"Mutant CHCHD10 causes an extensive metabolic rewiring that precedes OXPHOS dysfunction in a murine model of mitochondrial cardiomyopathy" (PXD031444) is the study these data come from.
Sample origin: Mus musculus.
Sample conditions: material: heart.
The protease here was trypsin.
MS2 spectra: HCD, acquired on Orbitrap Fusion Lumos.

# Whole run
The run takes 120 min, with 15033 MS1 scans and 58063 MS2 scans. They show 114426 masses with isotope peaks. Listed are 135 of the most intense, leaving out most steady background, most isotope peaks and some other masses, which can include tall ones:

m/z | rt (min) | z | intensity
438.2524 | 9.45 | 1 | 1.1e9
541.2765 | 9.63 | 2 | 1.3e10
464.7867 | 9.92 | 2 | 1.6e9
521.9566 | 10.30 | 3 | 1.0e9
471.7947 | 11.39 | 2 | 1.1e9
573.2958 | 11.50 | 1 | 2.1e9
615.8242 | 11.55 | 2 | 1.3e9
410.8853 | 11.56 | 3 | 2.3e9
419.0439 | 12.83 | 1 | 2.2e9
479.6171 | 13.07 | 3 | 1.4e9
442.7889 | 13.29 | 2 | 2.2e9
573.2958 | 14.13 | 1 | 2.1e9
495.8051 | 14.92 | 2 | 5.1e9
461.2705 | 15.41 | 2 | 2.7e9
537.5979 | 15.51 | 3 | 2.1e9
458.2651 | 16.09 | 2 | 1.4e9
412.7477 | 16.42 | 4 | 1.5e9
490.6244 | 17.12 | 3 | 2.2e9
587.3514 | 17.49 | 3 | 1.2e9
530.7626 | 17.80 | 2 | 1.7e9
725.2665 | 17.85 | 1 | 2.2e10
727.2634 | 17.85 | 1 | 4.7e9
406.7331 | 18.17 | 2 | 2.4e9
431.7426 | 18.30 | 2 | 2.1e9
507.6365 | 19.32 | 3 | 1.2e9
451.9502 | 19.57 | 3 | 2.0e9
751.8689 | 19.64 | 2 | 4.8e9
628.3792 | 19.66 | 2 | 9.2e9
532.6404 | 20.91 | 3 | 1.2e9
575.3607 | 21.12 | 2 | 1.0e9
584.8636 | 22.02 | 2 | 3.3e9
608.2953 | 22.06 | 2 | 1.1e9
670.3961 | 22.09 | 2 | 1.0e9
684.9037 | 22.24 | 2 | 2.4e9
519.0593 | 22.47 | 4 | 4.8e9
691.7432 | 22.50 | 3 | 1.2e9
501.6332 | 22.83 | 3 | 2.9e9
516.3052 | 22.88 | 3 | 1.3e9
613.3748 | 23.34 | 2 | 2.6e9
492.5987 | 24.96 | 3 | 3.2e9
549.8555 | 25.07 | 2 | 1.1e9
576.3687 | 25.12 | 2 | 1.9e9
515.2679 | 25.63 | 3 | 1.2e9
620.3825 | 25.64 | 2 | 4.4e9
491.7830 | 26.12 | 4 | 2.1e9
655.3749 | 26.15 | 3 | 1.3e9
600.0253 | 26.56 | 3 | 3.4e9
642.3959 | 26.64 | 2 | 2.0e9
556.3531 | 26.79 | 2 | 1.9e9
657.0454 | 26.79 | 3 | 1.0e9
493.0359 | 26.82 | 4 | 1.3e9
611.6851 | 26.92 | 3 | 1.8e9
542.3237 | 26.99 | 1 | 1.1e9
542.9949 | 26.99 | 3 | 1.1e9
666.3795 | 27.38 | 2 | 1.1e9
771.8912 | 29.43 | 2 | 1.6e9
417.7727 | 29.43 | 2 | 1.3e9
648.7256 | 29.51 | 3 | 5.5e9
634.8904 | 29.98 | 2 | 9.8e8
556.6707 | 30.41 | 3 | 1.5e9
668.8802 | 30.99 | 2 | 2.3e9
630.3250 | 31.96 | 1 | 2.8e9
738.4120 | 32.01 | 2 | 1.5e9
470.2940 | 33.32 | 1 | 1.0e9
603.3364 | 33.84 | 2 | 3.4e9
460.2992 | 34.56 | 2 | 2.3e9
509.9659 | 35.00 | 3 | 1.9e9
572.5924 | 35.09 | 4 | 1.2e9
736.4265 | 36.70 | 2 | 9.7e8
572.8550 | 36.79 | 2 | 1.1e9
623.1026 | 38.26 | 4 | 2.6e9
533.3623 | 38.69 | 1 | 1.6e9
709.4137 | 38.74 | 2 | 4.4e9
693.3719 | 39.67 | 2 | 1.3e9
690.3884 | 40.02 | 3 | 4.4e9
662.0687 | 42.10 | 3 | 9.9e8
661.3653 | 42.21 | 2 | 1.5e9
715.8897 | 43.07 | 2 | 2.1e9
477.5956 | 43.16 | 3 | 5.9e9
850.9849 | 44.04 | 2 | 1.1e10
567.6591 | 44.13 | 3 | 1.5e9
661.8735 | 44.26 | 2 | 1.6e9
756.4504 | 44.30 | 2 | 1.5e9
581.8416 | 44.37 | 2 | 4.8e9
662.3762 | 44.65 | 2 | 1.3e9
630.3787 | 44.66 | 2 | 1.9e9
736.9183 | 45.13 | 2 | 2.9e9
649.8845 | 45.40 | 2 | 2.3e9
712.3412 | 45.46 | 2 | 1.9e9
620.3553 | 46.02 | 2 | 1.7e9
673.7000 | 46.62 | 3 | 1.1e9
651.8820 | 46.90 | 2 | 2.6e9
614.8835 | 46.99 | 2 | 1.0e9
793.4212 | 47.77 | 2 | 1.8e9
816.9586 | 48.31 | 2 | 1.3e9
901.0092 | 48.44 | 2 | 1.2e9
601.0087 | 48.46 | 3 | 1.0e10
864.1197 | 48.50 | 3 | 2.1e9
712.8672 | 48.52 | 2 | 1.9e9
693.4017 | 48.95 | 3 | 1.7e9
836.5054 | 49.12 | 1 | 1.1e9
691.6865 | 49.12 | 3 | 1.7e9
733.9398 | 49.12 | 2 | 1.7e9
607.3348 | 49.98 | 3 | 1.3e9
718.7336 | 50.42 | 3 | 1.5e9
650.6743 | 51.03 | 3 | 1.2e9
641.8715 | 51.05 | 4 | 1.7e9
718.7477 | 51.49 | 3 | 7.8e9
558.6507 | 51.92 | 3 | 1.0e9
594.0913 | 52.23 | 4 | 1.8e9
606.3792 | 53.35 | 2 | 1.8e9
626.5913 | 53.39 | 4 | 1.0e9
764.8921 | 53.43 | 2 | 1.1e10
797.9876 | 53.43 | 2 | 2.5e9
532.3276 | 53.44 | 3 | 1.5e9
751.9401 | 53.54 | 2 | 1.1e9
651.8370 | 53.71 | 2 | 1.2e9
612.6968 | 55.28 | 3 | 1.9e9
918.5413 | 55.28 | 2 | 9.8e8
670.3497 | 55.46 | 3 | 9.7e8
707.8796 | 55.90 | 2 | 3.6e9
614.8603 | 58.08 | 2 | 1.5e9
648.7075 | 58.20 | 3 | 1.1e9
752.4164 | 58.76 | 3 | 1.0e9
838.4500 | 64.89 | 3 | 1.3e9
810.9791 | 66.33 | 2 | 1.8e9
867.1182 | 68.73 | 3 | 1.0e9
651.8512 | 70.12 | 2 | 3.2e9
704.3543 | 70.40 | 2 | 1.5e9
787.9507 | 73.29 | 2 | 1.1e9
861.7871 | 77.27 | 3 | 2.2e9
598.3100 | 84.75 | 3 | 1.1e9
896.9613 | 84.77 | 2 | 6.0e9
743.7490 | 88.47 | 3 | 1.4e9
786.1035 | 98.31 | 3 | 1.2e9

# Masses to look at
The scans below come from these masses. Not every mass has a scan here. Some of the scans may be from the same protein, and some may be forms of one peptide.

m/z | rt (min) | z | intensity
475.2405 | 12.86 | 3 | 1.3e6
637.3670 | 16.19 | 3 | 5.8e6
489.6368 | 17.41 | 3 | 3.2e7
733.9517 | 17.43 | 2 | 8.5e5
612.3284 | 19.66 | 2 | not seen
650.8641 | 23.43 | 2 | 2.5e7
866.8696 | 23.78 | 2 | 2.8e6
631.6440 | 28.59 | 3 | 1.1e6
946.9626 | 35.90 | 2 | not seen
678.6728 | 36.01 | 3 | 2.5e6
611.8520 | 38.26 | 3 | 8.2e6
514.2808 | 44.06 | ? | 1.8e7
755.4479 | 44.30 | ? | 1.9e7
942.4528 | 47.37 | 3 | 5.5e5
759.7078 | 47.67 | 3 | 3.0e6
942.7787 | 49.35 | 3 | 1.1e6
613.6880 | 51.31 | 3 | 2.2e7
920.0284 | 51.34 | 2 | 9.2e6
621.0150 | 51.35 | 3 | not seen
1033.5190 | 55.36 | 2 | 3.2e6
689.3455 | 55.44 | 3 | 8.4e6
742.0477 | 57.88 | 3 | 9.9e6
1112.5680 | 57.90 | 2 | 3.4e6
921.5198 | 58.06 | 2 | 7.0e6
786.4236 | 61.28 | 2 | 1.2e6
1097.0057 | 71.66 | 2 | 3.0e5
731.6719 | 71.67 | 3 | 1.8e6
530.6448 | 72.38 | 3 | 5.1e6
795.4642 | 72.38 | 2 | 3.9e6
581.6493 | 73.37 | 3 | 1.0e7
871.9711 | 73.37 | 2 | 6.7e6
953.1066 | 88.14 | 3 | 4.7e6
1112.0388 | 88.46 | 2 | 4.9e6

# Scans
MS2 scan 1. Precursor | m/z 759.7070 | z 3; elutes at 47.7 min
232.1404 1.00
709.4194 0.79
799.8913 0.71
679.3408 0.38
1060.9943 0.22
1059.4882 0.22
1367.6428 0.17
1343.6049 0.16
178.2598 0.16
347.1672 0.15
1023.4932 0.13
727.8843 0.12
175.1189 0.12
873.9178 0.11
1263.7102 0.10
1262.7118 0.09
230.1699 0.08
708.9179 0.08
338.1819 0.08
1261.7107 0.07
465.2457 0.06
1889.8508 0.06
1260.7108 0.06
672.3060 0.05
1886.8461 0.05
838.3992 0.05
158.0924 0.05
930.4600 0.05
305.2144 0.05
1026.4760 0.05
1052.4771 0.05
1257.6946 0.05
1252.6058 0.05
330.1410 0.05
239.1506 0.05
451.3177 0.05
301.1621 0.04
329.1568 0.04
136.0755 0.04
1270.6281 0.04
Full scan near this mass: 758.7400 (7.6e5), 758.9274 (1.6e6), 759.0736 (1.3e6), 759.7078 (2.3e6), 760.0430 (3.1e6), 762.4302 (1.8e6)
Matched peaks: 175.1189 -> y1 +R | 232.1404 -> y2 +G | 347.1672 -> y3 +N[Deamidated] | 1026.4760 -> y9 | 1343.6049 -> y12 +PGY | 672.3060 -> y12++ | 799.8913 -> y14++ +VR | 465.2457 -> b1 +[TMTpro]-C[Carbamidomethyl] | 679.3408 -> b3 +VD | 838.3992 -> b11++ | 873.9178 -> b12++ +A | 930.4600 -> b13++ +L | 1023.4932 -> b15++ +AN[Deamidated] | 158.0924 -> y1-NH3 | 329.1568 -> y3-H2O | 330.1410 -> y3-NH3 | 136.0755 -> imm Y | 305.2144 -> cleaved tag
Rank 1: [TMTpro]-C[Carbamidomethyl]VDVRPGYC[Carbamidomethyl]YTALAN[Deamidated]GR
Probability: 99%
Source protein: Fibrillin-1 (Fbn1, Q61554)

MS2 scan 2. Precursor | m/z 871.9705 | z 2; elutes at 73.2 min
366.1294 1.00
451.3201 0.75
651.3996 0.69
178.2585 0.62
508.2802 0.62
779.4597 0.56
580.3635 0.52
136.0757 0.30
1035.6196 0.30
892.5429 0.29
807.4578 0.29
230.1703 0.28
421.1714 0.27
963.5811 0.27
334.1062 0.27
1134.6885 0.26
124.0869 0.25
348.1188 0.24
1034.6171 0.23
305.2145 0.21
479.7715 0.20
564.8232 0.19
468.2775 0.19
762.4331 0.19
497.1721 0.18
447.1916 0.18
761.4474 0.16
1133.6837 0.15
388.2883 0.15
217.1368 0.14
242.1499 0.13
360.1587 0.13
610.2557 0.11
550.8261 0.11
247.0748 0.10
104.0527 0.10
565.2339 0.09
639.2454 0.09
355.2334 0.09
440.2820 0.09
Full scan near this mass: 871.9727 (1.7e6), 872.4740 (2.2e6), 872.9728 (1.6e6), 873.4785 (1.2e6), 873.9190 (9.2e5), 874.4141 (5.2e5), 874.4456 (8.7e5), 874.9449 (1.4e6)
Matched peaks: 451.3201 -> y1 +K[TMTpro] | 580.3635 -> y2 +E | 651.3996 -> y3 +A | 779.4597 -> y4 +Q | 892.5429 -> y5 +I | 963.5811 -> y6 +A | 1034.6171 -> y7 +A | 1133.6837 -> y8 +V | 366.1294 -> b3 +YSD | 497.1721 -> b4 +M | 610.2557 -> b5 +I | 761.4474 -> y4-H2O | 762.4331 -> y4-NH3 | 348.1188 -> b3-H2O | 242.1499 -> int IQ | 247.0748 -> int DM | 334.1062 -> int SDM | 355.2334 -> int IVAA | 360.1587 -> int DMI | 447.1916 -> int SDMI | 104.0527 -> imm M | 136.0757 -> imm Y | 305.2145 -> cleaved tag
Rank 1: YSDMIVAAIQAEK[TMTpro]
Probability: 99%
Source protein: Histone H1.0 (H1-0, P10922)

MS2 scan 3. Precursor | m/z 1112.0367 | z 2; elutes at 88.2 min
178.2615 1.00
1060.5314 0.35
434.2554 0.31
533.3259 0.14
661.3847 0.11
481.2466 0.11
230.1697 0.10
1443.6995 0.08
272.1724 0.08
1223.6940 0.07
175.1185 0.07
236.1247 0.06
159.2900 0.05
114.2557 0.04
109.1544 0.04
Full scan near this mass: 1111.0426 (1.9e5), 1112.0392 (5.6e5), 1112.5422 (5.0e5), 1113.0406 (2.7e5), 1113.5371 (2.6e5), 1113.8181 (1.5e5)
Matched peaks: 175.1185 -> y1 +R | 272.1724 -> y2 +P | 1060.5314 -> y8 | 434.2554 -> b1 +[TMTpro]-E | 533.3259 -> b2 +V | 661.3847 -> b3 +Q
Rank 1: [TMTpro]-EVQGNESDLFMSYFPR
Probability: 90%
Source protein: Macrophage-capping protein (Capg, Q99LB4)

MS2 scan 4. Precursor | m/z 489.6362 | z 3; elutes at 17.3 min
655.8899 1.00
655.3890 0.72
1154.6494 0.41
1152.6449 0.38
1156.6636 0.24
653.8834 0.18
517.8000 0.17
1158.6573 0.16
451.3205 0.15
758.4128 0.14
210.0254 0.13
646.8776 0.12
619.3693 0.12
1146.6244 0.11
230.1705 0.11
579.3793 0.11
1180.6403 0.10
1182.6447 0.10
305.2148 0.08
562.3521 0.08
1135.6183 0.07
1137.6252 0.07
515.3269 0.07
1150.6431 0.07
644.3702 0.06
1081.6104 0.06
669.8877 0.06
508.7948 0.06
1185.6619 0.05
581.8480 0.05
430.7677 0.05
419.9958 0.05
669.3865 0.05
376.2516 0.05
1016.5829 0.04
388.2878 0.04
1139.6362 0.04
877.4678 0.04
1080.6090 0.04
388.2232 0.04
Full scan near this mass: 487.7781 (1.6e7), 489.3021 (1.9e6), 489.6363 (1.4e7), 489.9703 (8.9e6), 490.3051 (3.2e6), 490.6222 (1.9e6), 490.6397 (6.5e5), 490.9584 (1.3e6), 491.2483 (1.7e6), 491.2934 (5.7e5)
Matched peaks: 451.3205 -> y1 +K[TMTpro] | 579.3793 -> y2 +Q | 376.2516 -> b1 +[TMTpro]-A | 388.2232 -> b4++ +REN | 1016.5829 -> b6 +IQ | 508.7948 -> b6++ | 562.3521 -> y2-NH3 | 515.3269 -> b2-NH3 | 644.3702 -> b3-NH3 | 758.4128 -> b4-NH3 | 305.2148 -> cleaved tag
Rank 1: [TMTpro]-ARENIQK[TMTpro]
Probability: 90%
Source protein: Elongation factor 1-delta (Eef1d, P57776)

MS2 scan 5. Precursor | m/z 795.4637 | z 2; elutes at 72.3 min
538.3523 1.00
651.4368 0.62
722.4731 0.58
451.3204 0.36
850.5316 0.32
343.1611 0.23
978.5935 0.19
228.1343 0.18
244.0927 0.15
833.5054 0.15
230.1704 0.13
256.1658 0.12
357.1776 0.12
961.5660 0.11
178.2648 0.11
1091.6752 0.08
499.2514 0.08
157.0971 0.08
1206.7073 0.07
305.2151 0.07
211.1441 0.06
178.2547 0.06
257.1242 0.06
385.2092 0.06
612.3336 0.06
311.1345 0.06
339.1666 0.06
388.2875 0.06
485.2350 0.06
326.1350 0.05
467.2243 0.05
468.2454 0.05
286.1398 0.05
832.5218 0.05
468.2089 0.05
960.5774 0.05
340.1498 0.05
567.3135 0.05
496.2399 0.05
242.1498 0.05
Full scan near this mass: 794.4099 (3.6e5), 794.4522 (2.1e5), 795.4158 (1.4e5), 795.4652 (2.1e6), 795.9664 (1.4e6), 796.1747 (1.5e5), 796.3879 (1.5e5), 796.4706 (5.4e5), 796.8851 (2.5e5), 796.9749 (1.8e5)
Matched peaks: 451.3204 -> y1 +K[TMTpro] | 538.3523 -> y2 +S | 651.4368 -> y3 +I | 722.4731 -> y4 +A | 850.5316 -> y5 +Q | 978.5935 -> y6 +Q | 1091.6752 -> y7 +L | 1206.7073 -> y8 +D | 157.0971 -> b2 +GV | 256.1658 -> b3 +V | 499.2514 -> b5 +QD | 612.3336 -> b6 +L | 832.5218 -> y5-H2O | 833.5054 -> y5-NH3 | 960.5774 -> y6-H2O | 961.5660 -> y6-NH3 | 228.1343 -> int VQ | 242.1498 -> int LQ | 244.0927 -> int QD | 257.1242 -> int QQ | 343.1611 -> int VQD | 357.1776 -> int QDL | 485.2350 -> int QDLQ | 305.2151 -> cleaved tag
Rank 1: GVVQDLQQAISK[TMTpro]
Probability: 99%
Source protein: Elongation factor 1-delta (Eef1d, P57776)

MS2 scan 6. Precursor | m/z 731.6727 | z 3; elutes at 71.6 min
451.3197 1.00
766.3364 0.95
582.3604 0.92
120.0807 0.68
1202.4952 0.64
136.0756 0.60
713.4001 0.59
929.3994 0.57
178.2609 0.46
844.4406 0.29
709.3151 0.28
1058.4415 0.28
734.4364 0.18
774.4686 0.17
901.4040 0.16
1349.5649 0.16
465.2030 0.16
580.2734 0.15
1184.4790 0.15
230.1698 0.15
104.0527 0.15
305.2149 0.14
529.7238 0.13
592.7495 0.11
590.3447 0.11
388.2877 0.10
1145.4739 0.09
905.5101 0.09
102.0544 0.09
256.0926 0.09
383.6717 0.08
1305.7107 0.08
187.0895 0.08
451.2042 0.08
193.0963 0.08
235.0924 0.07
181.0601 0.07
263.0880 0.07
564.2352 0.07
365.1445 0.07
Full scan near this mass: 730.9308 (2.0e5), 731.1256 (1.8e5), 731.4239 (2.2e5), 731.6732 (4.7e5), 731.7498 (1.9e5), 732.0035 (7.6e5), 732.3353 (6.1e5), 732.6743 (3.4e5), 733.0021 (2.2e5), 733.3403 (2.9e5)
Matched peaks: 451.3197 -> y1 +K[TMTpro] | 582.3604 -> y2 +M | 713.4001 -> y3 +M | 844.4406 -> y4 +M | 580.2734 -> b2 +[TMTpro]-C[Carbamidomethyl]D | 709.3151 -> b3 +E | 766.3364 -> b4 +G | 929.3994 -> b5 +Y | 1058.4415 -> b6 +E | 1145.4739 -> b7 +S | 1202.4952 -> b8 +G | 1349.5649 -> b9 +F | 1184.4790 -> b8-H2O | 901.4040 -> a5 | 235.0924 -> int MM-CO | 263.0880 -> int MM | 102.0544 -> imm E | 104.0527 -> imm M | 120.0807 -> imm F | 136.0756 -> imm Y | 305.2149 -> cleaved tag
Rank 1: [TMTpro]-C[Carbamidomethyl]DEGYESGFMMMK[TMTpro]
Probability: 99%
Source protein: Fibrillin-1 (Fbn1, Q61554)

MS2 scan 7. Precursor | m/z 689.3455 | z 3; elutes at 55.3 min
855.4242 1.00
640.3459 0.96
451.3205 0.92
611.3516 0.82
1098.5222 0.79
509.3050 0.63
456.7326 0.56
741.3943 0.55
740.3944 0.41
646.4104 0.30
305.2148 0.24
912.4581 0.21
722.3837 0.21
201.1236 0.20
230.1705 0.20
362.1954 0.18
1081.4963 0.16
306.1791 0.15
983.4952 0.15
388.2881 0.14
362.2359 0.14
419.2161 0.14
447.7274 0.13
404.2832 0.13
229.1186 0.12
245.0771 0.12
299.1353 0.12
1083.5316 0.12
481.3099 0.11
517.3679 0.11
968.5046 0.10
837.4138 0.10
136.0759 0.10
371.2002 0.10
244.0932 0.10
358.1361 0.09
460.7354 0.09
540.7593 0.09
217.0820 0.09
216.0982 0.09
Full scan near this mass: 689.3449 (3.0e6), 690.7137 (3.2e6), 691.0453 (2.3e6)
Matched peaks: 451.3205 -> y1 +K[TMTpro] | 611.3516 -> y2 +C[Carbamidomethyl] | 306.1791 -> y2++ | 740.3944 -> y3 +E | 968.5046 -> y5 +ID | 1083.5316 -> y6 +D | 362.2359 -> b1 +[TMTpro]-G | 509.3050 -> b2 +F | 640.3459 -> b3 +M | 741.3943 -> b4 +T | 912.4581 -> b6 +NG | 983.4952 -> b7 +A | 1098.5222 -> b8 +D | 722.3837 -> y3-H2O | 837.4138 -> y4-H2O | 1081.4963 -> b8-NH3 | 481.3099 -> a2 | 201.1236 -> int DI-CO | 216.0982 -> int TN | 217.0820 -> int DE-CO | 229.1186 -> int DI | 244.0932 -> int GAD | 245.0771 -> int DE | 358.1361 -> int NGAD | 305.2148 -> cleaved tag
Rank 1: [TMTpro]-GFMTNGADIDEC[Carbamidomethyl]K[TMTpro]
Probability: 99%
Source protein: Fibrillin-1 (Fbn1, Q61554)

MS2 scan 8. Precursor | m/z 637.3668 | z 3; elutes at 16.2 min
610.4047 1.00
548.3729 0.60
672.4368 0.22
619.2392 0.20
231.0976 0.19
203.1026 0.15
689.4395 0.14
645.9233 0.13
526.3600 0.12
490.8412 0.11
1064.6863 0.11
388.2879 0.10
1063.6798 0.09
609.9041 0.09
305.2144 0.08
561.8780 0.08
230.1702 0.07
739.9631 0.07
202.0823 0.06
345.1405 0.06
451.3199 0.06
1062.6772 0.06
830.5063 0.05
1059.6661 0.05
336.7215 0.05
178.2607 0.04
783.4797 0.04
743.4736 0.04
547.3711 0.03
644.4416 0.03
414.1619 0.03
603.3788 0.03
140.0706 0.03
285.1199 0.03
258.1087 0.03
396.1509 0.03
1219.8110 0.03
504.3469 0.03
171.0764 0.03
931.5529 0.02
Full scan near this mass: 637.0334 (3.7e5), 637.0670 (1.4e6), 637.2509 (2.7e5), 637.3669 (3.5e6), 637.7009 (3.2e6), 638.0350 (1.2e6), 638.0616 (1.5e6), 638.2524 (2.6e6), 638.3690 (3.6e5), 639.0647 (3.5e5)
Matched peaks: 451.3199 -> y1 +K[TMTpro] | 548.3729 -> y2 +P | 490.8412 -> y3++ +K[TMTpro] | 526.3600 -> y4++ +A | 561.8780 -> y5++ +A | 1219.8110 -> y6 +P | 610.4047 -> y6++ | 645.9233 -> y7++ +A | 689.4395 -> y8++ +S | 739.9631 -> y9++ +T | 783.4797 -> y10++ +S | 231.0976 -> b2 +TE | 345.1405 -> b3 +N | 414.1619 -> b4-H2O | 203.1026 -> a2 | 202.0823 -> int NS | 504.3469 -> int AK[TMTpro] | 672.4368 -> int PAAK[TMTpro] | 305.2144 -> cleaved tag
Rank 1: TENSTSAPAAK[TMTpro]PK[TMTpro]
Probability: 99%
Source protein: Histone H1.0 (H1-0, P10922)

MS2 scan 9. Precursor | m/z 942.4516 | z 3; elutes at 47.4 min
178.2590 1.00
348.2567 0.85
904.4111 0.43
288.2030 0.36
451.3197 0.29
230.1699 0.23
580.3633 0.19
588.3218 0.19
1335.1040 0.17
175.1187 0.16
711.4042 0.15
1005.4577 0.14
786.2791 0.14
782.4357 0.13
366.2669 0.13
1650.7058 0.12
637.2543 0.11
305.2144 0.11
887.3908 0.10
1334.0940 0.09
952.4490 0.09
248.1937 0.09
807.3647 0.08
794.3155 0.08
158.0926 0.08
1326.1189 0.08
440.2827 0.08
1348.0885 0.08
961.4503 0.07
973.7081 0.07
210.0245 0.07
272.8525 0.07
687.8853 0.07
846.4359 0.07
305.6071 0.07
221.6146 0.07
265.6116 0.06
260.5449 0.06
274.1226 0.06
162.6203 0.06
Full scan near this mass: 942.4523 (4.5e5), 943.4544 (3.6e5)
Matched peaks: 175.1187 -> y1 +R | 637.2543 -> y5 | 807.3647 -> y7 +GI | 904.4111 -> y8 +P | 1005.4577 -> y9 +T | 1650.7058 -> y14 | 588.3218 -> b4++ | 1326.1189 -> b17++ | 158.0926 -> y1-NH3 | 887.3908 -> y8-NH3 | 952.4490 -> b10-H2O++ | 440.2827 -> a1 | 305.2144 -> cleaved tag
Rank 1: [TMTpro]-YC[Carbamidomethyl]K[TMTpro]DINEC[Carbamidomethyl]ETPGIC[Carbamidomethyl]MNGR
Probability: 90%
Source protein: Fibrillin-1 (Fbn1, Q61554)

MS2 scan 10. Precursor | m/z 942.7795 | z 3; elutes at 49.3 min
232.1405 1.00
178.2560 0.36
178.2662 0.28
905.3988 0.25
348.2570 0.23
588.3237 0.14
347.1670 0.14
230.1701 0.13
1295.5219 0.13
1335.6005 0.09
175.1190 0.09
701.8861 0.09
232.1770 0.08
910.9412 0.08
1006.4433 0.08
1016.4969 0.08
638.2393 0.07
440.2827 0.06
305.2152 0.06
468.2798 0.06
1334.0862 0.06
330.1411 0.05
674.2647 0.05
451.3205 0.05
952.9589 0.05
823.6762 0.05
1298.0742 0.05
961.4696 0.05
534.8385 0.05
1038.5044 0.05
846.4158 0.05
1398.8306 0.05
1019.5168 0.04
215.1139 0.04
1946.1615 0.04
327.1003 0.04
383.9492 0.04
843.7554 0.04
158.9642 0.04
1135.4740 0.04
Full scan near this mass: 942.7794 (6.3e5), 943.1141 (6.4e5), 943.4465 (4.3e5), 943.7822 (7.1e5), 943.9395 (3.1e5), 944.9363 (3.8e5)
Compared with scan 9, this peptide measures about 0.98 Da heavier. The peaks in common include that scan's b4++ and y1. Moved by the same mass: scan 9's y5 to 638.2393, y8 to 905.3988, y9 to 1006.4433.
Matched peaks: 175.1190 -> y1 +R | 232.1405 -> y2 +G | 347.1670 -> y3 +N[Deamidated] | 638.2393 -> y5 +C[Carbamidomethyl]M | 905.3988 -> y8 +PGI | 1006.4433 -> y9 +T | 1135.4740 -> y10 +E | 1295.5219 -> y11 +C[Carbamidomethyl] | 468.2798 -> b1 +[TMTpro]-Y | 588.3237 -> b4++ +C[Carbamidomethyl]K[TMTpro]D | 701.8861 -> b6++ +IN | 846.4158 -> b8++ +EC[Carbamidomethyl] | 910.9412 -> b9++ +E | 961.4696 -> b10++ +T | 1038.5044 -> b12++ +PG | 215.1139 -> y2-NH3 | 330.1411 -> y3-NH3 | 952.9589 -> b10-NH3++ | 440.2827 -> a1 | 674.2647 -> int PGIC[Carbamidomethyl]MN[Deamidated] | 305.2152 -> cleaved tag
Rank 1: [TMTpro]-YC[Carbamidomethyl]K[TMTpro]DINEC[Carbamidomethyl]ETPGIC[Carbamidomethyl]MN[Deamidated]GR
Probability: 99%
Source protein: Fibrillin-1 (Fbn1, Q61554)

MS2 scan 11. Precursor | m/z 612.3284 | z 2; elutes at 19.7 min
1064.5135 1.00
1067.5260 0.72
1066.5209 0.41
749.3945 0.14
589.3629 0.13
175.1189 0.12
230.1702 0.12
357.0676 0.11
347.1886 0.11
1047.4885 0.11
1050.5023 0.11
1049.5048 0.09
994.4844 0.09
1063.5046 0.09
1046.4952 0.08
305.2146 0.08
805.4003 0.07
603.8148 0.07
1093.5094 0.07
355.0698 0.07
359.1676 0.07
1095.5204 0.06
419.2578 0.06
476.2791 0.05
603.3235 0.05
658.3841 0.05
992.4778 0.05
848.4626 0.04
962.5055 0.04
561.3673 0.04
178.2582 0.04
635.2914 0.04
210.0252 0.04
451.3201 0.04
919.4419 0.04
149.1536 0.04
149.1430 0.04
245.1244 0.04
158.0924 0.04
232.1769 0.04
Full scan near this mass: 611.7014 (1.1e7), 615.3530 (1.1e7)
Matched peaks: 175.1189 -> y1 +R | 635.2914 -> y5 | 805.4003 -> y7 +GL | 419.2578 -> b1 +[TMTpro]-N | 476.2791 -> b2 +G | 589.3629 -> b3 +L | 749.3945 -> b4 +C[Carbamidomethyl] | 848.4626 -> b5 +V | 962.5055 -> b6 +N | 158.0924 -> y1-NH3 | 245.1244 -> y2-NH3 | 359.1676 -> y3-NH3 | 561.3673 -> a3 | 603.3235 -> p-H2O++ | 603.8148 -> p-NH3++ | 305.2146 -> cleaved tag
Rank 1: [TMTpro]-NGLC[Carbamidomethyl]VNSR
Probability: 99%
Source protein: Fibrillin-1 (Fbn1, Q61554)

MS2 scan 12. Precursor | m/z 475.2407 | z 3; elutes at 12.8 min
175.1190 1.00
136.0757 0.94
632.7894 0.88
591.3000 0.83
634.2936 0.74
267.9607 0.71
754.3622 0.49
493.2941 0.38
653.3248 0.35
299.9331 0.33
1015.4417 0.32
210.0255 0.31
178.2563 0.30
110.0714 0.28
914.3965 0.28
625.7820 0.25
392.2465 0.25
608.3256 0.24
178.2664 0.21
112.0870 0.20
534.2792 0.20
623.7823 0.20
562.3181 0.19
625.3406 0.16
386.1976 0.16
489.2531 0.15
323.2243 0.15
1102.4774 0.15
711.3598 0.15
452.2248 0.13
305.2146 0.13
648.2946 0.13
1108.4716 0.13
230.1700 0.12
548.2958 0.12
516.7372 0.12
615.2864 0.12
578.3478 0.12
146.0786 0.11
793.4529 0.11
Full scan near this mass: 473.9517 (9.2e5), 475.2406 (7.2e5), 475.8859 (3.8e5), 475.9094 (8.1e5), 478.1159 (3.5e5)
Matched peaks: 175.1190 -> y1 +R | 608.3256 -> y5 | 386.1976 -> y6++ +Y | 516.7372 -> y8++ +TC[Carbamidomethyl] | 392.2465 -> b1 +[TMTpro]-S | 493.2941 -> b2 +T | 653.3248 -> b3 +C[Carbamidomethyl] | 534.2792 -> y4-NH3 | 591.3000 -> y5-NH3 | 754.3622 -> y6-NH3 | 914.3965 -> y7-NH3 | 1015.4417 -> y8-NH3 | 112.0870 -> imm R-NH3 | 136.0757 -> imm Y | 305.2146 -> cleaved tag
Rank 1: [TMTpro]-STC[Carbamidomethyl]YGGYRR
Probability: 99%
Source protein: Fibrillin-1 (Fbn1, Q61554)

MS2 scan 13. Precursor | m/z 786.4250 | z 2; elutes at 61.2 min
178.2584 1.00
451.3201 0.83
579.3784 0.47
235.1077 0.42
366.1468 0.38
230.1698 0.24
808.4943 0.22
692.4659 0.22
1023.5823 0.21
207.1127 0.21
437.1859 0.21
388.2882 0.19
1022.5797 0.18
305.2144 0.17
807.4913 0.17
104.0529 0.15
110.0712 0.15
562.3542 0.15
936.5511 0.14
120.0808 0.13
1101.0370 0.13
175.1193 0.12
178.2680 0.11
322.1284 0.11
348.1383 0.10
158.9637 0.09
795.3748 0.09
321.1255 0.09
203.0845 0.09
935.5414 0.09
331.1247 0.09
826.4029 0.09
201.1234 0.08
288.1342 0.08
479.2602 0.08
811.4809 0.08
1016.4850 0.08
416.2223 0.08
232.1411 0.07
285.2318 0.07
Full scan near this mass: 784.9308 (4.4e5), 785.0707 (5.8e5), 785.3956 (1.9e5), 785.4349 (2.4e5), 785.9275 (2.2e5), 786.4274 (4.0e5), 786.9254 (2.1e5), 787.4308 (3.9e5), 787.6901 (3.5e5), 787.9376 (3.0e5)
Matched peaks: 451.3201 -> y1 +K[TMTpro] | 579.3784 -> y2 +Q | 692.4659 -> y3 +I | 807.4913 -> y4 +D | 935.5414 -> y5 +Q | 1022.5797 -> y6 +S | 235.1077 -> b2 +SF | 366.1468 -> b3 +M | 437.1859 -> b4 +A | 562.3542 -> y2-NH3 | 348.1383 -> b3-H2O | 207.1127 -> a2 | 201.1234 -> int LS | 203.0845 -> int MA | 331.1247 -> int SQD | 104.0529 -> imm M | 120.0808 -> imm F | 305.2144 -> cleaved tag | 1023.5823 -> y6 iso1
Rank 1: SFMALSQDIQK[TMTpro]
Probability: 99%
Source protein: Caprin-1 (Caprin1, Q60865)

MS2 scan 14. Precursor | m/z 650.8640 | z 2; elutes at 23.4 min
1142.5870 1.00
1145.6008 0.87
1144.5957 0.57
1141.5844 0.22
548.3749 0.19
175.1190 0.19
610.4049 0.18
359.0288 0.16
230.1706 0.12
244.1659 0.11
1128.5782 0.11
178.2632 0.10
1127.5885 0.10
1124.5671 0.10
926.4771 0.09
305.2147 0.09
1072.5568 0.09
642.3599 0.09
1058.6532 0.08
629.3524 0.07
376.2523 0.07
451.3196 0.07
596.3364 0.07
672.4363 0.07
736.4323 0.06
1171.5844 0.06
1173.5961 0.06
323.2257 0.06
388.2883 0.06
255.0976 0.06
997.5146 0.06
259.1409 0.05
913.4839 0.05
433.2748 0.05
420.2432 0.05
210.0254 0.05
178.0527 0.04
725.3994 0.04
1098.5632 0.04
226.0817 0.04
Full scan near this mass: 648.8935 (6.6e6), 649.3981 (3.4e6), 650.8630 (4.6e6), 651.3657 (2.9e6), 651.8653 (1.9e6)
Matched peaks: 175.1190 -> y1 +R | 376.2523 -> b1 +[TMTpro]-A | 433.2748 -> b2 +G | 596.3364 -> b3 +Y | 259.1409 -> y2-NH3 | 642.3599 -> p-NH3++ | 305.2147 -> cleaved tag
Rank 1: [TMTpro]-AGYQSTLTR
Probability: 90%
Source protein: Fibrillin-1 (Fbn1, Q61554)

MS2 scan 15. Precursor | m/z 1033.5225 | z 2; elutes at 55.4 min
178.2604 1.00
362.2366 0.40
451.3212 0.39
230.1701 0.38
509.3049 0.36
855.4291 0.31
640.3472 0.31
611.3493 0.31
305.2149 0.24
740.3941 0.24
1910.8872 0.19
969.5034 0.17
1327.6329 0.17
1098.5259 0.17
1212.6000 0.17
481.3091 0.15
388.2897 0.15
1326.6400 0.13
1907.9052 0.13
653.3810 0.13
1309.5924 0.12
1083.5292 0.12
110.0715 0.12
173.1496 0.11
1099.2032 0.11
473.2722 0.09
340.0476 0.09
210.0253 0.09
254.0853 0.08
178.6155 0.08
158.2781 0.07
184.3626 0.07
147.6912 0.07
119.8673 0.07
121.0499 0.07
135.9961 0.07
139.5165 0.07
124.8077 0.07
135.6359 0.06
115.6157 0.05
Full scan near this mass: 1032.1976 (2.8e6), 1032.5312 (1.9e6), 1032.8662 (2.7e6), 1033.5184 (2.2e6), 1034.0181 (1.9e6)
The same neutral mass as scan 7, in a different charge state and at about the same time. Shared peaks include that scan's b1, b2, b3, b8, y1, y2, y3 and y6.
Matched peaks: 451.3212 -> y1 +K[TMTpro] | 611.3493 -> y2 +C[Carbamidomethyl] | 740.3941 -> y3 +E | 1083.5292 -> y6 +DID | 362.2366 -> b1 +[TMTpro]-G | 509.3049 -> b2 +F | 640.3472 -> b3 +M | 855.4291 -> b5 +TN | 1098.5259 -> b8 +GAD | 1326.6400 -> b10 +ID | 1309.5924 -> b10-NH3 | 481.3091 -> a2 | 305.2149 -> cleaved tag | 1327.6329 -> b10 iso1
Rank 1: [TMTpro]-GFMTNGADIDEC[Carbamidomethyl]K[TMTpro]
Probability: 90%
Source protein: Fibrillin-1 (Fbn1, Q61554)

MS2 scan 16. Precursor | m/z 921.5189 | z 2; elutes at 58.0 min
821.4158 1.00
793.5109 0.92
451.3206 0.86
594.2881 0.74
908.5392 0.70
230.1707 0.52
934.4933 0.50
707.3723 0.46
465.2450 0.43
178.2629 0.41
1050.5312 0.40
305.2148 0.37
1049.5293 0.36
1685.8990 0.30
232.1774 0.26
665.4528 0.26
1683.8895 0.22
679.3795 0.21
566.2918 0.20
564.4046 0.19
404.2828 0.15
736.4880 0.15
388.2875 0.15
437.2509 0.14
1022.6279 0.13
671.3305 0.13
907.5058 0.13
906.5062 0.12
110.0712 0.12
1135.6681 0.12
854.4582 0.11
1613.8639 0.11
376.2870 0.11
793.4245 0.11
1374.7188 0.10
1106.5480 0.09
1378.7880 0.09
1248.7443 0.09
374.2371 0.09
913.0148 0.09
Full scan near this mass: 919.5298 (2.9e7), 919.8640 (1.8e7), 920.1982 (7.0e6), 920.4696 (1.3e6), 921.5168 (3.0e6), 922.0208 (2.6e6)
Matched peaks: 451.3206 -> y1 +K[TMTpro] | 564.4046 -> y2 +L | 665.4528 -> y3 +T | 736.4880 -> y4 +A | 793.5109 -> y5 +G | 908.5392 -> y6 +N[Deamidated] | 1135.6681 -> y8 +NI | 1248.7443 -> y9 +I | 465.2450 -> b1 +[TMTpro]-C[Carbamidomethyl] | 594.2881 -> b2 +E | 707.3723 -> b3 +I | 821.4158 -> b4 +N | 934.4933 -> b5 +I | 1049.5293 -> b6 +N[Deamidated] | 1106.5480 -> b7 +G | 437.2509 -> a1 | 566.2918 -> a2 | 679.3795 -> a3 | 793.4245 -> a4 | 906.5062 -> a5 | 305.2148 -> cleaved tag | 907.5058 -> a5 iso1 | 1050.5312 -> b6 iso1
Rank 1: [TMTpro]-C[Carbamidomethyl]EININ[Deamidated]GATLK[TMTpro]
Probability: 99%
Source protein: Fibrillin-1 (Fbn1, Q61554)

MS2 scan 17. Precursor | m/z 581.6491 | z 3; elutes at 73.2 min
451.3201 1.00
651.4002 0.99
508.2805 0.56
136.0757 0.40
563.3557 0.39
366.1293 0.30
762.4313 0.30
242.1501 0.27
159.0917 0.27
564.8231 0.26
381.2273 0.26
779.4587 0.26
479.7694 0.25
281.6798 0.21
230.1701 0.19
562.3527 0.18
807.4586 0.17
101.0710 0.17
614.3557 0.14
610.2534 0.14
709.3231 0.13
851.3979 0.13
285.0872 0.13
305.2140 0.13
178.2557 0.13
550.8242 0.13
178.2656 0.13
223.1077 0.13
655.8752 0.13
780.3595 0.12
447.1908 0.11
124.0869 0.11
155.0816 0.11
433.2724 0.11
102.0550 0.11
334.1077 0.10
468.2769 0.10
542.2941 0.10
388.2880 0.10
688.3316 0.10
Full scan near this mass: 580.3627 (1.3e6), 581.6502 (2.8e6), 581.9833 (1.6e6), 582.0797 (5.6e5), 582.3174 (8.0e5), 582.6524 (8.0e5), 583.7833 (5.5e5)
The same neutral mass as scan 2, in a different charge state and at about the same time. The peaks in common include scan 2's b3, b5, y1, y3 and y4.
Matched peaks: 451.3201 -> y1 +K[TMTpro] | 651.4002 -> y3 +AE | 779.4587 -> y4 +Q | 366.1293 -> b3 +YSD | 610.2534 -> b5 +MI | 709.3231 -> b6 +V | 780.3595 -> b7 +A | 851.3979 -> b8 +A | 562.3527 -> y2-H2O | 281.6798 -> y2-H2O++ | 762.4313 -> y4-NH3 | 381.2273 -> y4-H2O++ | 223.1077 -> a2 | 242.1501 -> int IQ | 334.1077 -> int SDM | 447.1908 -> int SDMI | 101.0710 -> imm Q | 102.0550 -> imm E | 136.0757 -> imm Y | 305.2140 -> cleaved tag
Rank 1: YSDMIVAAIQAEK[TMTpro]
Probability: 99%
Source protein: Histone H1.0 (H1-0, P10922)

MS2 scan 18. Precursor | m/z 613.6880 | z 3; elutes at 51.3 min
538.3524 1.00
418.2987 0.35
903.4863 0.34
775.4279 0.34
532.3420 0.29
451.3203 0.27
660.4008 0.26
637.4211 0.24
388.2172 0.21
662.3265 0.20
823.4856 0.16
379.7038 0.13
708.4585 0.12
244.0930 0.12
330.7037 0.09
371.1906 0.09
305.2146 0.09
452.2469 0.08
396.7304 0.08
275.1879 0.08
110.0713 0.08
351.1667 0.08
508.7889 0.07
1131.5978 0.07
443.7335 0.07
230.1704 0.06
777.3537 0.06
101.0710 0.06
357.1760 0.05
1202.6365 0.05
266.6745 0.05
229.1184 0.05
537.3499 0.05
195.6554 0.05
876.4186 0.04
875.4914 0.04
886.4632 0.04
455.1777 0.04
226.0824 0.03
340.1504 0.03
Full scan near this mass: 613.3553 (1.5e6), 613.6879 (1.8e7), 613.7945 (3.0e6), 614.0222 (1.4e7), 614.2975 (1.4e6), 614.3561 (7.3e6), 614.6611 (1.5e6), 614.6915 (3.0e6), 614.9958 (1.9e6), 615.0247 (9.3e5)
Matched peaks: 451.3203 -> y1 +K[TMTpro] | 538.3524 -> y2 +S | 637.4211 -> y3 +V | 708.4585 -> y4 +A | 823.4856 -> y5 +D | 418.2987 -> b1 +[TMTpro]-L | 532.3420 -> b2 +N | 660.4008 -> b3 +Q | 775.4279 -> b4 +D | 903.4863 -> b5 +Q | 1131.5978 -> b7 +LD | 1202.6365 -> b8 +A | 886.4632 -> b5-NH3 | 875.4914 -> a5 | 229.1184 -> int LD | 244.0930 -> int QD | 357.1760 -> int DQL | 101.0710 -> imm Q | 305.2146 -> cleaved tag
Rank 1: [TMTpro]-LNQDQLDAVSK[TMTpro]
Probability: 99%
Source protein: Caprin-1 (Caprin1, Q60865)

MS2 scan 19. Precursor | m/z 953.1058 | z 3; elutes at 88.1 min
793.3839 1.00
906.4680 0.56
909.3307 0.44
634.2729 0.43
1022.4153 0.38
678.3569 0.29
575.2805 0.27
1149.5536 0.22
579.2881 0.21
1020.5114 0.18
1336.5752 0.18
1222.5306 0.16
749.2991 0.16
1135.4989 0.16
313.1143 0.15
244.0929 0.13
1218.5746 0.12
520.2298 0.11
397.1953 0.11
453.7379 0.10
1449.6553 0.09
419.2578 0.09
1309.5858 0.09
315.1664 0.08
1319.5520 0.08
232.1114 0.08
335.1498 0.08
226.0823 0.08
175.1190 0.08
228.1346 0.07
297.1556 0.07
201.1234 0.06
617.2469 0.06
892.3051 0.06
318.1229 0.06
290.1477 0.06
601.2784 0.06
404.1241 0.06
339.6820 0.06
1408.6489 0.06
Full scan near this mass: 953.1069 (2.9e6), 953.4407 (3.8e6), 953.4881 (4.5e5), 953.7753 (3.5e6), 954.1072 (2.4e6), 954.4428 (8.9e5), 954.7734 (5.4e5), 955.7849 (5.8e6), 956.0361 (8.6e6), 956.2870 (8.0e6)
Matched peaks: 175.1190 -> y1 +R | 335.1498 -> y2 +C[Carbamidomethyl] | 520.2298 -> y4 +GQ | 634.2729 -> y5 +N | 749.2991 -> y6 +D | 909.3307 -> y7 +C[Carbamidomethyl] | 1022.4153 -> y8 +L | 1135.4989 -> y9 +L | 1222.5306 -> y10 +S | 1336.5752 -> y11 +N | 1449.6553 -> y12 +L | 419.2578 -> b1 +[TMTpro]-N | 579.2881 -> b2 +C[Carbamidomethyl] | 678.3569 -> b3 +V | 793.3839 -> b4 +D | 906.4680 -> b5 +I | 1020.5114 -> b6 +N | 1149.5536 -> b7 +E | 1309.5858 -> b8 +C[Carbamidomethyl] | 1408.6489 -> b9 +V | 318.1229 -> y2-NH3 | 617.2469 -> y5-NH3 | 892.3051 -> y7-NH3 | 1319.5520 -> y11-NH3 | 201.1234 -> int SL | 226.0823 -> int NE-H2O | 228.1346 -> int IN | 244.0929 -> int NE | 297.1556 -> int LNS-H2O | 315.1664 -> int LNS | 404.1241 -> int NEC[Carbamidomethyl]
Rank 1: [TMTpro]-NC[Carbamidomethyl]VDINEC[Carbamidomethyl]VLNSLLC[Carbamidomethyl]DNGQC[Carbamidomethyl]R
Probability: 99%
Source protein: Fibrillin-1 (Fbn1, Q61554)

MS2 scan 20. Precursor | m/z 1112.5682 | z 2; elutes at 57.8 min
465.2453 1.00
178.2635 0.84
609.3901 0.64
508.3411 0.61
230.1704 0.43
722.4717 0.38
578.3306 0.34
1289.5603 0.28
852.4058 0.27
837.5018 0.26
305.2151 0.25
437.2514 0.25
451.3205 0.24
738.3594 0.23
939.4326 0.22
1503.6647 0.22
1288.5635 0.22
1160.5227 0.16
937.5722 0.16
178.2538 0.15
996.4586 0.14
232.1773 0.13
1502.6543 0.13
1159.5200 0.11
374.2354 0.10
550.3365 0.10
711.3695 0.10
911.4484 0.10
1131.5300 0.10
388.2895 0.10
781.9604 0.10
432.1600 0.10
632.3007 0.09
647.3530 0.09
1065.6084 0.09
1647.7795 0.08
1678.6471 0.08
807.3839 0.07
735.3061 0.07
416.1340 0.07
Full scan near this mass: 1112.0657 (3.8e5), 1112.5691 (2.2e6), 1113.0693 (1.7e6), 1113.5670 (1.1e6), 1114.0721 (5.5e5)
Matched peaks: 451.3205 -> y1 +K[TMTpro] | 508.3411 -> y2 +G | 609.3901 -> y3 +T | 722.4717 -> y4 +I | 837.5018 -> y5 +D | 1065.6084 -> y7 +EV | 465.2453 -> b1 +[TMTpro]-C[Carbamidomethyl] | 578.3306 -> b2 +I | 738.3594 -> b3 +C[Carbamidomethyl] | 852.4058 -> b4 +N | 939.4326 -> b5 +S | 996.4586 -> b6 +G | 1159.5200 -> b7 +Y | 1288.5635 -> b8 +E | 1502.6543 -> b10 +VD | 437.2514 -> a1 | 550.3365 -> a2 | 1131.5300 -> a7 | 305.2151 -> cleaved tag | 1160.5227 -> b7 iso1 | 1289.5603 -> b8 iso1 | 1503.6647 -> b10 iso1
Rank 1: [TMTpro]-C[Carbamidomethyl]IC[Carbamidomethyl]NSGYEVDITGK[TMTpro]
Probability: 99%
Source protein: Fibrillin-1 (Fbn1, Q61554)

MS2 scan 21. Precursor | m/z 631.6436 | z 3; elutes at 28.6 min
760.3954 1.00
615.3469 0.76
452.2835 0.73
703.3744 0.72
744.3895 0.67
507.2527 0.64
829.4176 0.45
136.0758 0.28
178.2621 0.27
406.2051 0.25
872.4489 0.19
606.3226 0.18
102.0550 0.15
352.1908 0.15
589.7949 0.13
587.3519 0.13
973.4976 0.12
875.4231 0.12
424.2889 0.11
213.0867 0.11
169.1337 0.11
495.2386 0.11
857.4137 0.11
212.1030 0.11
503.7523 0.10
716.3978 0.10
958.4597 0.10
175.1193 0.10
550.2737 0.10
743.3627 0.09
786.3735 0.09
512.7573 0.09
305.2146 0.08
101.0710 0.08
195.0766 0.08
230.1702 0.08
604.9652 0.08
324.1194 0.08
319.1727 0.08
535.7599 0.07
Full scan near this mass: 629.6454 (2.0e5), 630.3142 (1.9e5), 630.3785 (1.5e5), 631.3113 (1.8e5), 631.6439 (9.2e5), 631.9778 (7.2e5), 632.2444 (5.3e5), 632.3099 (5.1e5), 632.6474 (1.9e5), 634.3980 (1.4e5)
Matched peaks: 175.1193 -> y1 +R | 319.1727 -> y3 +GS | 406.2051 -> y4 +S | 507.2527 -> y5 +T | 606.3226 -> y6 +V | 703.3744 -> y7 +P | 352.1908 -> y7++ | 760.3954 -> y8 +G | 452.2835 -> b1 +[TMTpro]-F | 615.3469 -> b2 +Y | 744.3895 -> b3 +E | 872.4489 -> b4 +Q | 743.3627 -> y8-NH3 | 857.4137 -> y9-NH3 | 424.2889 -> a1 | 587.3519 -> a2 | 716.3978 -> a3 | 101.0710 -> imm Q | 102.0550 -> imm E | 136.0758 -> imm Y | 305.2146 -> cleaved tag
Rank 1: [TMTpro]-FYEQM[Oxidation]NGPVTSGSR
Probability: 99%
Source protein: Elongation factor 1-delta (Eef1d, P57776)

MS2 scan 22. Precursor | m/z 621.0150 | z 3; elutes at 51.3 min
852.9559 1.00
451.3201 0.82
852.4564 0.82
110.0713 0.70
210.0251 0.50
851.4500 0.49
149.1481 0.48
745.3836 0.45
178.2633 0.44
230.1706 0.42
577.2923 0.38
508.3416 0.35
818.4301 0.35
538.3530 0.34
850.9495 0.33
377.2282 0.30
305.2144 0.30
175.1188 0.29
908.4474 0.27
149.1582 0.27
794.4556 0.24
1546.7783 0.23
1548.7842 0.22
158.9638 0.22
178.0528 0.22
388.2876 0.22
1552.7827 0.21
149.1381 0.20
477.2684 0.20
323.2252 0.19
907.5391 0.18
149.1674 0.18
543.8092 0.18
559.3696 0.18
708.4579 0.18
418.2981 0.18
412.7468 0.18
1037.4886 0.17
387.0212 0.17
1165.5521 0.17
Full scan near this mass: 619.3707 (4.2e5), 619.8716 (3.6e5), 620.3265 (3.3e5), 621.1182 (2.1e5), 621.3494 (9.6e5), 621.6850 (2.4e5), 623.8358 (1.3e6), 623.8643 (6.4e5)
Matched peaks: 451.3201 -> y1 +K[TMTpro] | 538.3530 -> y2 +S | 708.4579 -> y4 +AV | 543.8092 -> y7++ +QLD[Cation:Na] | 418.2981 -> b1 +[TMTpro]-L | 305.2144 -> cleaved tag
Rank 1: [TMTpro]-LNQDQLDAVSK[TMTpro] with a sodium ion in place of a proton (+21.982 Da) (unlocalised)
Probability: 40%
Source protein: Caprin-1 (Caprin1, Q60865), if the peptide is right

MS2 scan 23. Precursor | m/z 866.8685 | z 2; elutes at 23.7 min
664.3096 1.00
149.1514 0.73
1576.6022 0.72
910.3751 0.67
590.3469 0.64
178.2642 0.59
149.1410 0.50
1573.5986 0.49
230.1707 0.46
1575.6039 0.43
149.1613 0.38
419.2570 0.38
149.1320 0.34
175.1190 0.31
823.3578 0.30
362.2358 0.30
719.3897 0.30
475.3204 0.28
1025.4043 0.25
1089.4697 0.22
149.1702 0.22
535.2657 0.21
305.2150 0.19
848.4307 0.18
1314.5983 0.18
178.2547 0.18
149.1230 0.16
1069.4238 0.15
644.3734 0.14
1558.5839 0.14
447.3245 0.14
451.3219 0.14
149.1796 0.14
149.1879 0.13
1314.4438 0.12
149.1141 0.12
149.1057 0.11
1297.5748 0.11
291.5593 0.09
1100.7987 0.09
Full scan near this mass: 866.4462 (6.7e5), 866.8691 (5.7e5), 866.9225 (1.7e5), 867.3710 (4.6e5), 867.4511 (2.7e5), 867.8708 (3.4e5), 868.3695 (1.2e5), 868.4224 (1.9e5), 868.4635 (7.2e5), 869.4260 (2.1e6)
Matched peaks: 175.1190 -> y1 +R | 535.2657 -> y4 +C[Carbamidomethyl]SI | 664.3096 -> y5 +E | 910.3751 -> y7 +MD | 1025.4043 -> y8 +D | 419.2570 -> b1 +[TMTpro]-N | 823.3578 -> b4 +C[Carbamidomethyl]ED | 1069.4238 -> b6 +MD | 305.2150 -> cleaved tag
Rank 1: [TMTpro]-NC[Carbamidomethyl]EDMDEC[Carbamidomethyl]SIR
Probability: 99%
Source protein: Fibrillin-1 (Fbn1, Q61554)

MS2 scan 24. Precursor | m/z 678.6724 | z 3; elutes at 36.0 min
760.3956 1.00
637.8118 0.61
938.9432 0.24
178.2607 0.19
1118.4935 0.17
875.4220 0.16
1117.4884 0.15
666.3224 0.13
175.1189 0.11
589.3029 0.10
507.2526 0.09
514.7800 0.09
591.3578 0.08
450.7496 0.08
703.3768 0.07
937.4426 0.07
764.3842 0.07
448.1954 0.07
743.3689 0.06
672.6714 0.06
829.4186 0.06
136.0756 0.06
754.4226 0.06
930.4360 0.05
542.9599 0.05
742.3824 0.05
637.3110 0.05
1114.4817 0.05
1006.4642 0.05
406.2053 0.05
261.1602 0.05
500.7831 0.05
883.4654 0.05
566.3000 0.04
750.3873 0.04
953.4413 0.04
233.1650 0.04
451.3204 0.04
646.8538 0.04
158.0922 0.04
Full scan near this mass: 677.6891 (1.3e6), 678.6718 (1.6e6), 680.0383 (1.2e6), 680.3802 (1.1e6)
Compared with scan 21, this peptide measures about 141.09 Da heavier. Recurring here: scan 21's y1, y4, y5, y7 and y8.
Matched peaks: 175.1189 -> y1 +R | 406.2053 -> y4 +SGS | 507.2526 -> y5 +T | 703.3768 -> y7 +PV | 760.3956 -> y8 +G | 875.4220 -> y9 +N[Deamidated] | 1006.4642 -> y10 +M | 450.7496 -> b4++ | 514.7800 -> b5++ +Q | 637.8118 -> b7++ +MN[Deamidated] | 666.3224 -> b8++ +G | 764.3842 -> b10++ +PV | 158.0922 -> y1-NH3 | 742.3824 -> y8-H2O | 743.3689 -> y8-NH3 | 1117.4884 -> y11-NH3 | 591.3578 -> b2-NH3 | 754.4226 -> b3-NH3 | 883.4654 -> b4-NH3 | 672.6714 -> p-H2O+++ | 136.0756 -> imm Y | 1118.4935 -> y11-NH3 iso1
Rank 1: [TMTpro]-RFYEQMN[Deamidated]GPVTSGSR
Probability: 99%
Source protein: Elongation factor 1-delta (Eef1d, P57776)

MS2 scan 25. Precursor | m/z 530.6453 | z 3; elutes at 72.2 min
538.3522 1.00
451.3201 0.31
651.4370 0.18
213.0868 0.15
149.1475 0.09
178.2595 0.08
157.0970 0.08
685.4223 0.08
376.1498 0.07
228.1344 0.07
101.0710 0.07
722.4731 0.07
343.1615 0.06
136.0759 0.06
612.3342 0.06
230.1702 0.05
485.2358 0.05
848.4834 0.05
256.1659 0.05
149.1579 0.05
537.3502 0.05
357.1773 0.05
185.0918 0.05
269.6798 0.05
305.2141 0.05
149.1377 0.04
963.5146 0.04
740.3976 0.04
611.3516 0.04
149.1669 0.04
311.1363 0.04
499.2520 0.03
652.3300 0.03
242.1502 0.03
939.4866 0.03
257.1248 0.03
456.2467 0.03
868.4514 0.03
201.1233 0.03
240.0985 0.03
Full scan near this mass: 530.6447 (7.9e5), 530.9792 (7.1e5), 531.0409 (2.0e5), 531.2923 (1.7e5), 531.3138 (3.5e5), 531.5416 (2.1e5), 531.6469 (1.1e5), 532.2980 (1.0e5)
The same neutral mass as scan 5, at another charge and at about the same time. The peaks in common include that scan's b2, b3, b5, b6, y1, y2, y3 and y4.
Matched peaks: 451.3201 -> y1 +K[TMTpro] | 538.3522 -> y2 +S | 269.6798 -> y2++ | 651.4370 -> y3 +I | 722.4731 -> y4 +A | 157.0970 -> b2 +GV | 256.1659 -> b3 +V | 499.2520 -> b5 +QD | 612.3342 -> b6 +L | 740.3976 -> b7 +Q | 868.4514 -> b8 +Q | 939.4866 -> b9 +A | 201.1233 -> int IS | 228.1344 -> int VQ | 242.1502 -> int LQ | 257.1248 -> int QQ | 343.1615 -> int VQD | 357.1773 -> int QDL | 456.2467 -> int VQDL | 485.2358 -> int QDLQ | 101.0710 -> imm Q | 305.2141 -> cleaved tag
Rank 1: GVVQDLQQAISK[TMTpro]
Probability: 99%
Source protein: Elongation factor 1-delta (Eef1d, P57776)

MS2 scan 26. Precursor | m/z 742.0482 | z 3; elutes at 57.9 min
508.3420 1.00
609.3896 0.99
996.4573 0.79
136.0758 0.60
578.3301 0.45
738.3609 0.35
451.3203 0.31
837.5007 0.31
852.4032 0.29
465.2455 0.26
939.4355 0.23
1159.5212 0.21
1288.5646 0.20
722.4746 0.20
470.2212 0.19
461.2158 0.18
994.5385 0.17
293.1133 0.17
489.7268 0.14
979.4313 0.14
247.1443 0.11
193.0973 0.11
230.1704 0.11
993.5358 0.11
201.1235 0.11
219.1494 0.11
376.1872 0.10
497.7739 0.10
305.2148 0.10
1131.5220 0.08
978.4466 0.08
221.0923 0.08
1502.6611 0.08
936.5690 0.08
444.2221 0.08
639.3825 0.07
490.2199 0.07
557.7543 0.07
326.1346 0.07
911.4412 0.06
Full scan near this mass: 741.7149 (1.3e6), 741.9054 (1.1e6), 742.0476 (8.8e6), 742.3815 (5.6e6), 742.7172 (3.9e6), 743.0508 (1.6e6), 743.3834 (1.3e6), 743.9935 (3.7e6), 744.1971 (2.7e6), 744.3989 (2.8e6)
Same neutral mass as scan 20, at another charge and at about the same time. The peaks in common include that scan's b7, b8, b10, y1, y2, y3, y4 and y5.
Matched peaks: 451.3203 -> y1 +K[TMTpro] | 508.3420 -> y2 +G | 609.3896 -> y3 +T | 722.4746 -> y4 +I | 837.5007 -> y5 +D | 936.5690 -> y6 +V | 465.2455 -> b1 +[TMTpro]-C[Carbamidomethyl] | 578.3301 -> b2 +I | 738.3609 -> b3 +C[Carbamidomethyl] | 852.4032 -> b4 +N | 939.4355 -> b5 +S | 996.4573 -> b6 +G | 1159.5212 -> b7 +Y | 1288.5646 -> b8 +E | 1502.6611 -> b10 +VD | 978.4466 -> b6-H2O | 979.4313 -> b6-NH3 | 911.4412 -> a5 | 1131.5220 -> a7 | 193.0973 -> int GY-CO | 221.0923 -> int GY | 293.1133 -> int YE | 136.0758 -> imm Y | 305.2148 -> cleaved tag
Rank 1: [TMTpro]-C[Carbamidomethyl]IC[Carbamidomethyl]NSGYEVDITGK[TMTpro]
Probability: 99%
Source protein: Fibrillin-1 (Fbn1, Q61554)

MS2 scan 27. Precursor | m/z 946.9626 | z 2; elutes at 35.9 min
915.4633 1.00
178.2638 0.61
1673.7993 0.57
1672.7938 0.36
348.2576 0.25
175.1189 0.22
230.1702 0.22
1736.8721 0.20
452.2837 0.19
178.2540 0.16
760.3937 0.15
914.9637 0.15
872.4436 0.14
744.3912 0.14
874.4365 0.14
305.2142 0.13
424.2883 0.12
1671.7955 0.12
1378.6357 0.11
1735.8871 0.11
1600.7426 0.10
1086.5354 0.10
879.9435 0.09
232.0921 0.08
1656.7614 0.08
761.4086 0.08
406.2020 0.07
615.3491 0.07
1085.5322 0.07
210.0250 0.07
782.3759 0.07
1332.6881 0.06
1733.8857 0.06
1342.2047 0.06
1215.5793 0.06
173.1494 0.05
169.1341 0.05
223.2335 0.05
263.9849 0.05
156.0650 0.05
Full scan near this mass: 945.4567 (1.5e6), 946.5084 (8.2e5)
Same neutral mass as scan 21, at another charge, but 7 min later. The peaks in common include scan 21's b1, b2, b3, b4, y1, y4 and y8.
Matched peaks: 175.1189 -> y1 +R | 406.2020 -> y4 +SGS | 760.3937 -> y8 | 874.4365 -> y9 +N | 452.2837 -> b1 +[TMTpro]-F | 615.3491 -> b2 +Y | 744.3912 -> b3 +E | 872.4436 -> b4 +Q | 1085.5322 -> y11-CH4SO | 424.2883 -> a1 | 914.9637 -> p-CH4SO++ | 305.2142 -> cleaved tag | 1086.5354 -> y11-CH4SO iso1
Rank 1: [TMTpro]-FYEQM[Oxidation]NGPVTSGSR
Probability: 99%
Source protein: Elongation factor 1-delta (Eef1d, P57776)

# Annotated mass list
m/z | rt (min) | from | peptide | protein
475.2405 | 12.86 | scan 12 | [TMTpro]-STC[Carbamidomethyl]YGGYRR | Fbn1
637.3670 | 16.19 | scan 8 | TENSTSAPAAK[TMTpro]PK[TMTpro] | H1-0
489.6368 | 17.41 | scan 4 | [TMTpro]-ARENIQK[TMTpro] | Eef1d
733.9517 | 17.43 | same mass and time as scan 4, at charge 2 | [TMTpro]-ARENIQK[TMTpro] | Eef1d
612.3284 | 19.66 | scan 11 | [TMTpro]-NGLC[Carbamidomethyl]VNSR | Fbn1
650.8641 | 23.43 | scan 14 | [TMTpro]-AGYQSTLTR | Fbn1
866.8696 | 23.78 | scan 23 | [TMTpro]-NC[Carbamidomethyl]EDMDEC[Carbamidomethyl]SIR | Fbn1
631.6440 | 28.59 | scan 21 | [TMTpro]-FYEQM[Oxidation]NGPVTSGSR | Eef1d
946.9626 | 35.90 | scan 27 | [TMTpro]-FYEQM[Oxidation]NGPVTSGSR | Eef1d
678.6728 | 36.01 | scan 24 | [TMTpro]-RFYEQMN[Deamidated]GPVTSGSR | Eef1d
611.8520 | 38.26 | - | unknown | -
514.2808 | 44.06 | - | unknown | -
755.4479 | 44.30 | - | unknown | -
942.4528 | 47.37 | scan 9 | [TMTpro]-YC[Carbamidomethyl]K[TMTpro]DINEC[Carbamidomethyl]ETPGIC[Carbamidomethyl]MNGR | Fbn1
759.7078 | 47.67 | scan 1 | [TMTpro]-C[Carbamidomethyl]VDVRPGYC[Carbamidomethyl]YTALAN[Deamidated]GR | Fbn1
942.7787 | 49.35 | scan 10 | [TMTpro]-YC[Carbamidomethyl]K[TMTpro]DINEC[Carbamidomethyl]ETPGIC[Carbamidomethyl]MN[Deamidated]GR | Fbn1
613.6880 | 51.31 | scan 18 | [TMTpro]-LNQDQLDAVSK[TMTpro] | Caprin1
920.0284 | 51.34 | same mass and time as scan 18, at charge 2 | [TMTpro]-LNQDQLDAVSK[TMTpro] | Caprin1
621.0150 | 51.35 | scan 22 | [TMTpro]-LNQDQLDAVSK[TMTpro] + a sodium ion in place of a proton (+21.982 Da) (site open) (only a guess) | Caprin1, if the peptide is right
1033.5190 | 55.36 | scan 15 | [TMTpro]-GFMTNGADIDEC[Carbamidomethyl]K[TMTpro] | Fbn1
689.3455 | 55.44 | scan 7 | [TMTpro]-GFMTNGADIDEC[Carbamidomethyl]K[TMTpro] | Fbn1
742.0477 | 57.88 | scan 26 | [TMTpro]-C[Carbamidomethyl]IC[Carbamidomethyl]NSGYEVDITGK[TMTpro] | Fbn1
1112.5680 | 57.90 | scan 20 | [TMTpro]-C[Carbamidomethyl]IC[Carbamidomethyl]NSGYEVDITGK[TMTpro] | Fbn1
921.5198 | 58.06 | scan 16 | [TMTpro]-C[Carbamidomethyl]EININ[Deamidated]GATLK[TMTpro] | Fbn1
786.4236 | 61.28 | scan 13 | SFMALSQDIQK[TMTpro] | Caprin1
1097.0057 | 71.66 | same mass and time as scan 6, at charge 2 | [TMTpro]-C[Carbamidomethyl]DEGYESGFMMMK[TMTpro] | Fbn1
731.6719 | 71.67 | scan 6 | [TMTpro]-C[Carbamidomethyl]DEGYESGFMMMK[TMTpro] | Fbn1
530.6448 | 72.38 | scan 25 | GVVQDLQQAISK[TMTpro] | Eef1d
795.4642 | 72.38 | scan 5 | GVVQDLQQAISK[TMTpro] | Eef1d
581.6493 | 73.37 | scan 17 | YSDMIVAAIQAEK[TMTpro] | H1-0
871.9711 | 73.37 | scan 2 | YSDMIVAAIQAEK[TMTpro] | H1-0
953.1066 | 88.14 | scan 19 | [TMTpro]-NC[Carbamidomethyl]VDINEC[Carbamidomethyl]VLNSLLC[Carbamidomethyl]DNGQC[Carbamidomethyl]R | Fbn1
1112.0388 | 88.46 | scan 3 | [TMTpro]-EVQGNESDLFMSYFPR | Capg

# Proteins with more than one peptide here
- Scans 1, 6, 7, 9, 10, 11, 12, 14, 15, 16, 19, 20, 23 and 26: 11 peptides of Fibrillin-1 (Fbn1, Q61554). These scans cover residues 328-344, 519-527, 571-581, 612-629, 661-669, 750-784, 864-874, 925-932, 1099-1111 and 2397-2409 of its 2873 residues.
- Scans 2, 8 and 17: 2 peptides of Histone H1.0 (H1-0, P10922). These scans cover residues 2-14 and 28-40 of its 194 residues.
- Scans 4, 5, 21, 24, 25 and 27: 4 peptides of Elongation factor 1-delta (Eef1d, P57776). These scans cover residues 24-38, 53-59 and 96-107 of its 281 residues.
- Scans 13 and 18: 2 peptides of Caprin-1 (Caprin1, Q60865). These scans cover residues 86-96 and 113-123 of its 707 residues. Scan 22 may belong here too.